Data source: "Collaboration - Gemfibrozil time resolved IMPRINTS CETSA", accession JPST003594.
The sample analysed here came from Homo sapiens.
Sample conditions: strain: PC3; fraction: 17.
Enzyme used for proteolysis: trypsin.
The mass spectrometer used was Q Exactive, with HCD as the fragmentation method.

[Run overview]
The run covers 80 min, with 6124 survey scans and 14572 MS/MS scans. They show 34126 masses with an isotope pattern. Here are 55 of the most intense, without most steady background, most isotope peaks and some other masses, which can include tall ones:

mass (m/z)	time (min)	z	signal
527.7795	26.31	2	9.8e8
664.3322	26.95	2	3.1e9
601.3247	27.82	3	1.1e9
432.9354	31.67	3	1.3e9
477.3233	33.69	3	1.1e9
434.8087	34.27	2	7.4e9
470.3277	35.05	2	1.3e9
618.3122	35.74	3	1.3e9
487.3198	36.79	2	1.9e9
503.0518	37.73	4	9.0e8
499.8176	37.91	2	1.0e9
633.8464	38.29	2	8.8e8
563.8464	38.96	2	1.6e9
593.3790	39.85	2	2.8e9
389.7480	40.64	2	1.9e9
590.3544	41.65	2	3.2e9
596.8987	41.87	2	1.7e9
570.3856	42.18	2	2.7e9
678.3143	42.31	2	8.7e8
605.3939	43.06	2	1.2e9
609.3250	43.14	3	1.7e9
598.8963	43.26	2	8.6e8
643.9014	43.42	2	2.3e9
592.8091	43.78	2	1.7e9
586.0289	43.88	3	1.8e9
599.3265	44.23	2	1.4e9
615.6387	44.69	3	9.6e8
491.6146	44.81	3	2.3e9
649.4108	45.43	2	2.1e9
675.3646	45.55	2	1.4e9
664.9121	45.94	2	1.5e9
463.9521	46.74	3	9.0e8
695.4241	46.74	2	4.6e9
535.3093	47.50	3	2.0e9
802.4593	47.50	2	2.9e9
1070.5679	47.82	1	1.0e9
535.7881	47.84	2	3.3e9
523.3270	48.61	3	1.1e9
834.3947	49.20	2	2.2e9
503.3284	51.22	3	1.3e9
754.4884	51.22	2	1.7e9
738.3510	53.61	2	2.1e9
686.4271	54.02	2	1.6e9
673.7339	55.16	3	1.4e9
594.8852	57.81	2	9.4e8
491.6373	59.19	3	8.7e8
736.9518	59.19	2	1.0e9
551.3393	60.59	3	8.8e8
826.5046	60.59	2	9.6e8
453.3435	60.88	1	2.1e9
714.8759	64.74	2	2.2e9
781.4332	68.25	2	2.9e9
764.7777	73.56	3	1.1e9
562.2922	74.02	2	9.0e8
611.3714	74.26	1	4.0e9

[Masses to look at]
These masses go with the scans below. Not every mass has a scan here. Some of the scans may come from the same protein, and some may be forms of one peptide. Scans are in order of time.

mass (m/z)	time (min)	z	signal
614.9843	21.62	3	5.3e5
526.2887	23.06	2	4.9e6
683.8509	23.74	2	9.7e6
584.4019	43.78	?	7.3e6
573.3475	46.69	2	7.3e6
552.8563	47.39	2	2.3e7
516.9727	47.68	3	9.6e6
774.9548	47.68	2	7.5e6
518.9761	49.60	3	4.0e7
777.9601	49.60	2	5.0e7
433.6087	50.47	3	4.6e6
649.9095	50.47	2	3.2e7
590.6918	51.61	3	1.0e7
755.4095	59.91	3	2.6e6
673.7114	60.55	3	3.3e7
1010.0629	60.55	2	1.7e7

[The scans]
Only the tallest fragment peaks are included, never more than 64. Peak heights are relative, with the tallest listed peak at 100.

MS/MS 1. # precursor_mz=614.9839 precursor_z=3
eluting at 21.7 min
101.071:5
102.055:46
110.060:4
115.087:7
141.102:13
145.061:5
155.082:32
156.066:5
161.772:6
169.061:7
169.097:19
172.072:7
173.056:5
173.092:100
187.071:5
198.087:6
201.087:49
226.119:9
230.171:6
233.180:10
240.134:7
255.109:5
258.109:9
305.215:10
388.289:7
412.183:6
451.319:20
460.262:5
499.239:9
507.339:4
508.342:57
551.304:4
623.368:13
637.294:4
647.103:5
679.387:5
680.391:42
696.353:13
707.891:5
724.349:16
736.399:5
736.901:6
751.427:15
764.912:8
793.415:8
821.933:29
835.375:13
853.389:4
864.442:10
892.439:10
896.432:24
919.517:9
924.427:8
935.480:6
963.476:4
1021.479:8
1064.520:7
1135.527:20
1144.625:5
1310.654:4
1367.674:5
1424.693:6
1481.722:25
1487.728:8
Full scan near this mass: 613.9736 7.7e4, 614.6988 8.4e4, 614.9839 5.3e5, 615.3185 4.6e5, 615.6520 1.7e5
Peak identities: y_1+ at 451.32, y_2+ at 508.34, y_3+ at 623.37, y_4+ at 680.39, y_5+ at 751.43, y_7+ at 919.52, y_7++ at 460.26, y_10+ at 1144.63, y_13++ at 707.89, y_14++ at 736.40, y_15++ at 764.91, y_16++ at 793.42, y_17++ at 821.93, b_2+ at 201.09, b_3+ at 258.11, b_11+ at 853.39, b_12+ at 924.43, b_13+ at 1021.48, b_11-H2O+ at 835.38, a_2+ at 173.09, a_12+ at 896.43, int(AP-CO) at 141.10, int(GD-CO) at 145.06, int(PG) at 155.08, int(EG-H2O) at 169.06, int(AP) at 169.10, int(GGG) at 172.07, int(GD) at 173.06, int(EG) at 187.07, int(PGA) at 226.12, int(APA) at 240.13, int(PAAGD) at 412.18, E immonium at 102.06, tag ion at 305.22, y_14++ isotope at 736.90
Possible sequences:
1. AEGGGGGGRPGAPAAGDGK[TMTpro]: high, 99%
Source protein: Heterogeneous nuclear ribonucleoprotein U (HNRNPU, Q00839)

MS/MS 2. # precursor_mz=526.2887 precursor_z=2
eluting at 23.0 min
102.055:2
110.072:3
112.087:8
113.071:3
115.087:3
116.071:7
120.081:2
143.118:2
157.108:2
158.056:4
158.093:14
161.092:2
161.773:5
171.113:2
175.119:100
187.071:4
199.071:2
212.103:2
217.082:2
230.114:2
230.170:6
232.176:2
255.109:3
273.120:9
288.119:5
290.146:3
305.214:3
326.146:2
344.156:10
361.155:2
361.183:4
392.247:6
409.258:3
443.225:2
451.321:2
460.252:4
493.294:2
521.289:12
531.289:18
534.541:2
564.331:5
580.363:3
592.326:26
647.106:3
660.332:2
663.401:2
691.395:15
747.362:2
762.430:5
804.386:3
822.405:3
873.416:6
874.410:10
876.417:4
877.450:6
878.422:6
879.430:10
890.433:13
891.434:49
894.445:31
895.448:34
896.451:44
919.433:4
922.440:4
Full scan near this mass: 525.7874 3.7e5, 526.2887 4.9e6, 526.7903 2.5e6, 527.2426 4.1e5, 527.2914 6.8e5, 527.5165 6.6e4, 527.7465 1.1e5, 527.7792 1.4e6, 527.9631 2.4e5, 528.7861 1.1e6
Peak identities: y_1+ at 175.12, y_2+ at 290.15, y_3+ at 361.18, y_4+ at 460.25, y_5+ at 531.29, y_6+ at 660.33, b_1+ at 392.25, b_2+ at 521.29, b_3+ at 592.33, b_4+ at 691.40, b_5+ at 762.43, y_1-H2O+ at 157.11, y_1-NH3+ at 158.09, y_2-NH3+ at 273.12, y_3-NH3+ at 344.16, y_4-NH3+ at 443.23, a_2+ at 493.29, a_3+ at 564.33, a_4+ at 663.40, int(AV-CO) at 143.12, int(AV) at 171.11, int(AD) at 187.07, E immonium at 102.06, R-NH3 immonium at 112.09, tag ion at 305.21
Possible sequences:
1. [TMTpro]-SEAVADR: high, 99%
Source protein: Glutamate dehydrogenase 1, mitochondrial (GLUD1, P00367)

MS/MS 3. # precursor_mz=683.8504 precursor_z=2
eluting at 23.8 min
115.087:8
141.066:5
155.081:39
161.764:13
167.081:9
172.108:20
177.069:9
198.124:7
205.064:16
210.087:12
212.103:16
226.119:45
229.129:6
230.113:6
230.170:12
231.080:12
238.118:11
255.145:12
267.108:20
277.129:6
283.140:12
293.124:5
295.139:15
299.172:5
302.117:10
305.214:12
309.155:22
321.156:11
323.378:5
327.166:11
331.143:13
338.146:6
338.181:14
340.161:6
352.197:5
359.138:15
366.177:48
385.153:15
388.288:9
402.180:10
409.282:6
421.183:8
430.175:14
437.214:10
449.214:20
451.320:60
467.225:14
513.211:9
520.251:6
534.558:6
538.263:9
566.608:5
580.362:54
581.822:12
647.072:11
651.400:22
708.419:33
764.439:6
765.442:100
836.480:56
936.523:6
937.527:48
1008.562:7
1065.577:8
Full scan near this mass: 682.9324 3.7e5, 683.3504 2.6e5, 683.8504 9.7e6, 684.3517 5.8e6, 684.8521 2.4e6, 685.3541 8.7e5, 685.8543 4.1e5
Peak identities: y_1+ at 451.32, y_2+ at 580.36, y_3+ at 651.40, y_4+ at 708.42, y_5+ at 765.44, y_6+ at 836.48, y_7+ at 937.53, y_8+ at 1008.56, y_9+ at 1065.58, y_10++ at 581.82, b_2+ at 205.06, b_3+ at 302.12, b_4+ at 359.14, b_5+ at 430.18, b_2-CH4SO+ at 141.07, b_3-CH4SO+ at 238.12, b_4-CH4SO+ at 295.14, b_5-CH4SO+ at 366.18, b_6-CH4SO+ at 467.23, b_6-H2O+ at 513.21, b_7-CH4SO+ at 538.26, a_2+ at 177.07, a_4+ at 331.14, a_5+ at 402.18, int(GP) at 155.08, int(GPG) at 212.10, int(PGA) at 226.12, int(GAT) at 230.11, int(GPGA) at 283.14, int(PGAT) at 327.17, tag ion at 305.21
Possible sequences:
1. M[Oxidation]GPGATAGGAEK[TMTpro]: high, 99%
Source protein: Ras-related protein Rab-1A (RAB1A, P62820)

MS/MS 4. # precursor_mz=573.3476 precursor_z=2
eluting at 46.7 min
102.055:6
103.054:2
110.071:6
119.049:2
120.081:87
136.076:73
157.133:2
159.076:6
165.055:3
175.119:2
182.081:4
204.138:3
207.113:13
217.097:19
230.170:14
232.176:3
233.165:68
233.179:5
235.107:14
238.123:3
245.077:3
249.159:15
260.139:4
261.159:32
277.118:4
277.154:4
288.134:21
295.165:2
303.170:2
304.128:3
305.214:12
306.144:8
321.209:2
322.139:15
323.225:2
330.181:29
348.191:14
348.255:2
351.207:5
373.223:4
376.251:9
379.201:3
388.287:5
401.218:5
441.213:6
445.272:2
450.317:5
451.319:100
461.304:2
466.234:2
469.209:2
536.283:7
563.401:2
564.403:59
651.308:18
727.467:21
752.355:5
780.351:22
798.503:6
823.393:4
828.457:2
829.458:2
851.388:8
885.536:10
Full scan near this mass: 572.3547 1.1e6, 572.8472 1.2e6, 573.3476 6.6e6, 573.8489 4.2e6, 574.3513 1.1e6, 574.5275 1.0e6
Peak identities: y_1+ at 451.32, y_2+ at 564.40, y_3+ at 727.47, y_4+ at 798.50, y_5+ at 885.54, b_2+ at 261.16, b_3+ at 348.19, b_3-H2O+ at 330.18, b_4-H2O+ at 401.22, a_2+ at 233.17, int(SA) at 159.08, int(FS-CO) at 207.11, int(FS-H2O) at 217.10, int(FS) at 235.11, int(YI-CO) at 249.16, int(YI) at 277.15, int(FSA-H2O) at 288.13, int(SAY-H2O) at 304.13, int(FSA) at 306.14, int(SAY) at 322.14, int(FSAY) at 469.21, F immonium at 120.08, Y immonium at 136.08, tag ion at 305.21
Possible sequences:
1. IFSAYIK[TMTpro]: high, 98%
Source protein: Actin-related protein 2/3 complex subunit 1B (ARPC1B, O15143)

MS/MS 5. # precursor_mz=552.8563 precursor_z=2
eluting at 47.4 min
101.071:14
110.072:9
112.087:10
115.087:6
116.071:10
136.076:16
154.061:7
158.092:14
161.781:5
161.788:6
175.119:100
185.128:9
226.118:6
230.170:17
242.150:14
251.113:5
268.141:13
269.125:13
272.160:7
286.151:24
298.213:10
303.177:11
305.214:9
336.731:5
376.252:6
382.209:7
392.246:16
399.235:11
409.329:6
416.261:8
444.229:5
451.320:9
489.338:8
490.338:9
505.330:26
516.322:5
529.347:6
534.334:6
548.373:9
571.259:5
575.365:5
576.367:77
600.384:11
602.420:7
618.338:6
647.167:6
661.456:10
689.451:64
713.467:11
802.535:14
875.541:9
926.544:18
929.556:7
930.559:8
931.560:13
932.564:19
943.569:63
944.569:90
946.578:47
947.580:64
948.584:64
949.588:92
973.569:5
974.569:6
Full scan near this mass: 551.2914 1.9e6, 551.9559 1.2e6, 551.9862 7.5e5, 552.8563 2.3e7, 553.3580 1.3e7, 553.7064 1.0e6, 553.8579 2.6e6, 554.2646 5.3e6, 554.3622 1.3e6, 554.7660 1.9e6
Peak identities: y_1+ at 175.12, y_2+ at 303.18, y_3+ at 416.26, y_4+ at 529.35, y_5+ at 600.38, y_6+ at 713.47, b_1+ at 392.25, b_2+ at 505.33, b_3+ at 576.37, b_4+ at 689.45, b_5+ at 802.54, y_1-NH3+ at 158.09, y_2-NH3+ at 286.15, y_3-NH3+ at 399.24, a_3+ at 548.37, a_4+ at 661.46, int(LAL) at 298.21, Q immonium at 101.07, R-NH3 immonium at 112.09, tag ion at 305.21
Possible sequences:
1. [TMTpro]-SLALLQR: high, 99%
Source protein: Vacuolar protein sorting-associated protein 29 (VPS29, Q9UBQ0)

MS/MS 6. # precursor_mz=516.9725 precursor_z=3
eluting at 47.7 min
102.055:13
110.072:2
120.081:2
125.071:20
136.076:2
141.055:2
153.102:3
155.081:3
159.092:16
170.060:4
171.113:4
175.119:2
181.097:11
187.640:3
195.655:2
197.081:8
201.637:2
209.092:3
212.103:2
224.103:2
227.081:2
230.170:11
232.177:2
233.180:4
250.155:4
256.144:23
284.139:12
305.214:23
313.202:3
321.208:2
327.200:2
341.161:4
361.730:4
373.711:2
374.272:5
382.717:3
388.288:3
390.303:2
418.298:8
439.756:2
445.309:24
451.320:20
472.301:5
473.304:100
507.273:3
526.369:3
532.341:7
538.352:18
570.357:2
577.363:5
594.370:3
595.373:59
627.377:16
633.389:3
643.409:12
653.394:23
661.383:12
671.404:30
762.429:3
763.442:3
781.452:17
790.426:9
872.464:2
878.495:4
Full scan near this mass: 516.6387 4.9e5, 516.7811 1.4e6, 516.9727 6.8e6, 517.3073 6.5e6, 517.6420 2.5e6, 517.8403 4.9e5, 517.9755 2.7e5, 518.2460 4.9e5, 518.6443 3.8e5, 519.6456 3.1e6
Peak identities: y_1+ at 451.32, y_2+ at 538.35, y_3+ at 595.37, y_4+ at 781.45, y_5++ at 439.76, b_2+ at 473.30, b_3+ at 570.36, b_4+ at 671.40, y_3-H2O+ at 577.36, y_4-H2O+ at 763.44, y_4-NH3++ at 382.72, b_4-H2O+ at 653.39, a_1+ at 374.27, a_2+ at 445.31, a_4+ at 643.41, int(PW-CO) at 256.14, int(PW) at 284.14, int(PWG) at 341.16, W immonium at 159.09, tag ion at 305.21
Possible sequences:
1. [TMTpro]-PAPTPWGSK[TMTpro]: high, 99%
Source protein: Actin-related protein 2/3 complex subunit 1B (ARPC1B, O15143)

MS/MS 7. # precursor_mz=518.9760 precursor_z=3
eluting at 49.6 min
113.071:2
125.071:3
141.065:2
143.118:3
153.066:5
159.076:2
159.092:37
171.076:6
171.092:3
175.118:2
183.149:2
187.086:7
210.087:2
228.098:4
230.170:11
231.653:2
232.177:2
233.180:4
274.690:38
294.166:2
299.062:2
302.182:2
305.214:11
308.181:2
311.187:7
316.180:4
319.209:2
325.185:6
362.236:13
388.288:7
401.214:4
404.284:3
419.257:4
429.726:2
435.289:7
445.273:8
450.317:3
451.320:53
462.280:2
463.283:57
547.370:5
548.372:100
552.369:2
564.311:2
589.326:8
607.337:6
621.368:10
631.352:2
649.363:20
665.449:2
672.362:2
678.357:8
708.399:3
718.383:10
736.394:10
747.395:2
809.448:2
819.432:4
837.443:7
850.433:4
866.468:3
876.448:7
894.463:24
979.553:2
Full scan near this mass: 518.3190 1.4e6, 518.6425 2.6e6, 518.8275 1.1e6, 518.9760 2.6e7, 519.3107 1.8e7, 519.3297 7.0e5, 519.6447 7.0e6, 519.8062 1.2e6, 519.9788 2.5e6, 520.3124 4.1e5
Peak identities: y_1+ at 451.32, y_2+ at 548.37, y_2++ at 274.69, b_1+ at 362.24, b_2+ at 463.28, b_3+ at 649.36, b_4+ at 736.39, b_5+ at 837.44, b_6+ at 894.46, b_2-H2O+ at 445.27, b_3-H2O+ at 631.35, b_4-H2O+ at 718.38, b_5-H2O+ at 819.43, b_6-H2O+ at 876.45, a_2+ at 435.29, a_3+ at 621.37, a_4+ at 708.40, a_5+ at 809.45, a_6+ at 866.47, int(TG-H2O) at 141.07, int(TG) at 159.08, W immonium at 159.09, tag ion at 305.21
Possible sequences:
1. [TMTpro]-GTWSTGLPK[TMTpro]: high, 99%
Source protein: Polyglutamine-binding protein 1 (PQBP1, O60828)

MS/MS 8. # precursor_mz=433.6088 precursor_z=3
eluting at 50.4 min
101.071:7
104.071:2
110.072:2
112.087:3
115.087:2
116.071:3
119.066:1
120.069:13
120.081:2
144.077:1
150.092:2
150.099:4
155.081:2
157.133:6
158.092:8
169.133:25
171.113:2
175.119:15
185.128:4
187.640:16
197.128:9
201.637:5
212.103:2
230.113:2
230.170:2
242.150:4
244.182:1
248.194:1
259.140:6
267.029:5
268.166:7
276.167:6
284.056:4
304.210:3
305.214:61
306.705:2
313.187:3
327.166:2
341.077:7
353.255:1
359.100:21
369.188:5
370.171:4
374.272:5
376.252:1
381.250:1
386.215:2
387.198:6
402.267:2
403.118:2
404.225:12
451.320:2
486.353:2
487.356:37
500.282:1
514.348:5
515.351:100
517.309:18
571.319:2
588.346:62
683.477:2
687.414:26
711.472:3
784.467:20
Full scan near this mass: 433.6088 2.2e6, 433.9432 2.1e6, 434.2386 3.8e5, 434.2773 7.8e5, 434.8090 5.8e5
Peak identities: y_1+ at 175.12, y_2+ at 276.17, y_3+ at 404.23, y_4+ at 517.31, y_5+ at 588.35, y_6+ at 687.41, y_7+ at 784.47, b_1+ at 402.27, b_2+ at 515.35, b_4+ at 711.47, y_1-NH3+ at 158.09, y_2-NH3+ at 259.14, y_3-H2O+ at 386.22, y_3-NH3+ at 387.20, y_4-NH3+ at 500.28, y_5-NH3+ at 571.32, a_1+ at 374.27, a_2+ at 487.36, a_4+ at 683.48, int(AL-CO) at 157.13, int(PV-CO) at 169.13, int(VA) at 171.11, int(AL) at 185.13, int(PV) at 197.13, int(QT-H2O) at 212.10, int(QT) at 230.11, int(LQ) at 242.15, int(PVA) at 268.17, int(ALQ) at 313.19, int(LPVA) at 381.25, Q immonium at 101.07, R-NH3 immonium at 112.09, tag ion at 305.21
Possible sequences:
1. [TMTpro]-PLPVALQTR: high, 99%
Source protein: Polyglutamine-binding protein 1 (PQBP1, O60828)

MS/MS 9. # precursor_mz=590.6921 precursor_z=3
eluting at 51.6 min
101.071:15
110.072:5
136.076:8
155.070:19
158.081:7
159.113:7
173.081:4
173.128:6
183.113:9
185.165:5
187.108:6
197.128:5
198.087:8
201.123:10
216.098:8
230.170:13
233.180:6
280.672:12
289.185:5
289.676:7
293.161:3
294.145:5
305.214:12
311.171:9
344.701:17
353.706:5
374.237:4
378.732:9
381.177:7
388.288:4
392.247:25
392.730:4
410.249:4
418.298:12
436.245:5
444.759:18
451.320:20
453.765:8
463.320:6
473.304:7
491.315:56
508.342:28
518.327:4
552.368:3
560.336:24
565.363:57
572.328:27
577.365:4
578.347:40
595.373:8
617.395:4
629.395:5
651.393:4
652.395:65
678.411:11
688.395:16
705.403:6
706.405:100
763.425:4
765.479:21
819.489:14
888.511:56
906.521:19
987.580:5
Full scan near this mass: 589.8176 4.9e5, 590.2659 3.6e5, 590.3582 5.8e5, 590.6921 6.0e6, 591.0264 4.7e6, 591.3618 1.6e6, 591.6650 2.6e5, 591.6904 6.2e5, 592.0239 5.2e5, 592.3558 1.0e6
Peak identities: y_1+ at 451.32, y_2+ at 508.34, y_3+ at 565.36, y_4+ at 652.40, y_5+ at 765.48, b_1+ at 392.25, b_2+ at 491.32, b_3+ at 578.35, b_4+ at 706.41, b_5+ at 819.49, b_6+ at 906.52, y_5-H2O++ at 374.24, b_2-H2O+ at 473.30, b_3-H2O+ at 560.34, b_4-H2O+ at 688.40, b_6-H2O+ at 888.51, b_7-H2O+ at 987.58, a_2+ at 463.32, a_4+ at 678.41, int(VS-CO) at 159.11, int(IS-CO) at 173.13, int(IS-H2O) at 183.11, int(VS) at 187.11, int(SQ-H2O) at 198.09, int(IS) at 201.12, int(SQ) at 216.10, Q immonium at 101.07, tag ion at 305.21
Possible sequences:
1. [TMTpro]-SVSQISVLSGGK[TMTpro]: high, 99%
Source protein: Actin-related protein 2/3 complex subunit 1B (ARPC1B, O15143)

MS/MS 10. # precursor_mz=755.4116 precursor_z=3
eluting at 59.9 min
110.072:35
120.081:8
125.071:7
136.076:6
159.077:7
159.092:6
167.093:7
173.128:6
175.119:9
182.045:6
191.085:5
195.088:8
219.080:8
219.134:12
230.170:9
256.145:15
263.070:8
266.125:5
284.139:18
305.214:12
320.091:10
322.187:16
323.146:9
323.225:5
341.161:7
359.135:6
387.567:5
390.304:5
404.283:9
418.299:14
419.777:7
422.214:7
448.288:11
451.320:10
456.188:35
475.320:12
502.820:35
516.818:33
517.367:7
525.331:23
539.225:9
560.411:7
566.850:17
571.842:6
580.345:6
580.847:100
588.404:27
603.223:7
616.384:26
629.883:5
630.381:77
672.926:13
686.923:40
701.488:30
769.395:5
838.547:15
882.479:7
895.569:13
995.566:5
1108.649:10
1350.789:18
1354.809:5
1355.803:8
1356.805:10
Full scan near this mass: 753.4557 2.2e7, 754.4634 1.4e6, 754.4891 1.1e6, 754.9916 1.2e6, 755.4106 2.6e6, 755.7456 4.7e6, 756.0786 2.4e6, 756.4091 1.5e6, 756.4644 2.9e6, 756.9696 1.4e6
Peak identities: y_2+ at 219.13, b_1+ at 418.30, b_2+ at 475.32, b_3+ at 588.40, b_4+ at 701.49, b_5+ at 838.55, b_5++ at 419.78, b_6+ at 895.57, b_6++ at 448.29, b_7++ at 516.82, b_8++ at 580.85, b_9++ at 630.38, b_10++ at 686.92, b_8-H2O++ at 571.84, b_10-NH3+ at 1355.80, a_1+ at 390.30, a_3+ at 560.41, int(AS) at 159.08, int(HG-CO) at 167.09, int(M[Oxidation]A-CO) at 191.09, int(HG) at 195.09, int(M[Oxidation]A) at 219.08, int(PW-CO) at 256.15, int(DM[Oxidation]) at 263.07, int(HQ) at 266.13, int(PW) at 284.14, int(GDM[Oxidation]) at 320.09, int(GHQ) at 323.15, int(PWG) at 341.16, int(WGD) at 359.14, int(GHQV) at 422.21, int(PWGD) at 456.19, int(PWGDM[Oxidation]) at 603.22, H immonium at 110.07, W immonium at 159.09, tag ion at 305.21, b_10-NH3+ isotope at 1356.81
Possible sequences:
1. [TMTpro]-IGLIHGHQVIPWGDM[Oxidation]ASL: fairly high, 85%
2. [TMTpro]-IGLIHGHQVIPW[Oxidation]GDMASL: very low, 15%
The peaks do not settle the modification site.
Source protein: Vacuolar protein sorting-associated protein 29 (VPS29, Q9UBQ0)

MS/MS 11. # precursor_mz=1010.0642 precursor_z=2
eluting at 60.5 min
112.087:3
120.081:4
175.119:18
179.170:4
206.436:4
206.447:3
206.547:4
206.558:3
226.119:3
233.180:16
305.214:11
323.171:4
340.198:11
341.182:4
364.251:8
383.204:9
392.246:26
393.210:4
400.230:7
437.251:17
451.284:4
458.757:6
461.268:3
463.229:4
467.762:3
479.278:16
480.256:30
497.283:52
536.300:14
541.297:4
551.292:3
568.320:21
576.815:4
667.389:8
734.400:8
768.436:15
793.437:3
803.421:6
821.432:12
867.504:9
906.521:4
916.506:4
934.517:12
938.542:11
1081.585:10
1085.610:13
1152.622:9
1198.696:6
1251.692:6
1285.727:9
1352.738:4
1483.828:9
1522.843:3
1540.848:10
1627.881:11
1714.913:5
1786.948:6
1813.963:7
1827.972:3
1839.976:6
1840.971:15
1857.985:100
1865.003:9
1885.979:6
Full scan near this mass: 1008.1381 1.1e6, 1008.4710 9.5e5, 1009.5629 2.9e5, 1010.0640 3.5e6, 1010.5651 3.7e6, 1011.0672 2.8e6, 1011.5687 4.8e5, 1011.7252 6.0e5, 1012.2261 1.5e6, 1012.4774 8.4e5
Peak identities: y_1+ at 175.12, y_4+ at 400.23, y_5+ at 497.28, y_6+ at 568.32, y_7+ at 667.39, y_8+ at 768.44, y_9+ at 867.50, y_10+ at 938.54, y_11+ at 1085.61, y_12+ at 1198.70, y_13+ at 1285.73, y_15+ at 1483.83, y_16+ at 1540.85, y_17+ at 1627.88, b_1+ at 392.25, b_2+ at 479.28, b_3+ at 536.30, b_5+ at 734.40, b_6+ at 821.43, b_7+ at 934.52, b_8+ at 1081.59, b_9+ at 1152.62, b_10+ at 1251.69, b_11+ at 1352.74, b_13+ at 1522.84, y_4-NH3+ at 383.20, y_5-NH3+ at 480.26, y_6-NH3+ at 551.29, b_2-H2O+ at 461.27, b_6-H2O+ at 803.42, b_7-H2O+ at 916.51, a_1+ at 364.25, a_2+ at 451.28, a_6+ at 793.44, a_7+ at 906.52, int(PGA) at 226.12, int(APPG) at 323.17, R-NH3 immonium at 112.09, F immonium at 120.08, tag ion at 305.21
Possible sequences:
1. [TMTpro]-SSGPTSLFAVTVAPPGAR: high, 99%
Source protein: Heterogeneous nuclear ribonucleoprotein U (HNRNPU, Q00839)

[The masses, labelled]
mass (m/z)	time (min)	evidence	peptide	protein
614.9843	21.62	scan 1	AEGGGGGGRPGAPAAGDGK[TMTpro]	HNRNPU
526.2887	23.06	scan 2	[TMTpro]-SEAVADR	GLUD1
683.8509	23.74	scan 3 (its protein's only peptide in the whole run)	M[Oxidation]GPGATAGGAEK[TMTpro]	RAB1A (rests on one peptide)
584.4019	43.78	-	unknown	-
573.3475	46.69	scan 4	IFSAYIK[TMTpro]	ARPC1B
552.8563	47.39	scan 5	[TMTpro]-SLALLQR	VPS29
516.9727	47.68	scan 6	[TMTpro]-PAPTPWGSK[TMTpro]	ARPC1B
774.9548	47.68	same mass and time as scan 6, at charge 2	[TMTpro]-PAPTPWGSK[TMTpro]	ARPC1B
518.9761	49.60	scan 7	[TMTpro]-GTWSTGLPK[TMTpro]	PQBP1
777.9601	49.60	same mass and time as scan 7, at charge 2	[TMTpro]-GTWSTGLPK[TMTpro]	PQBP1
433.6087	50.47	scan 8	[TMTpro]-PLPVALQTR	PQBP1
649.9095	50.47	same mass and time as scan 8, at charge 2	[TMTpro]-PLPVALQTR	PQBP1
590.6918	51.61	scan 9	[TMTpro]-SVSQISVLSGGK[TMTpro]	ARPC1B
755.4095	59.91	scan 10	[TMTpro]-IGLIHGHQVIPWGDM[Oxidation]ASL (site uncertain)	VPS29
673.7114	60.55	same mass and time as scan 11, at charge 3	[TMTpro]-SSGPTSLFAVTVAPPGAR	HNRNPU
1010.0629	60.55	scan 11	[TMTpro]-SSGPTSLFAVTVAPPGAR	HNRNPU

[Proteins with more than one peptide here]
- Scans 1 and 11: 2 peptides of Heterogeneous nuclear ribonucleoprotein U (HNRNPU, Q00839). These scans cover residues 187-204 and 216-234 of its 825 residues.
- Scans 4, 6 and 9: 3 peptides of Actin-related protein 2/3 complex subunit 1B (ARPC1B, O15143). These scans cover residues 168-174, 180-188 and 328-339 of its 372 residues.
- Scans 5 and 10: 2 peptides of Vacuolar protein sorting-associated protein 29 (VPS29, Q9UBQ0). These scans cover residues 82-104 of its 182 residues.
- Scans 7 and 8: 2 peptides of Polyglutamine-binding protein 1 (PQBP1, O60828). These scans cover residues 2-10 and 215-223 of its 265 residues.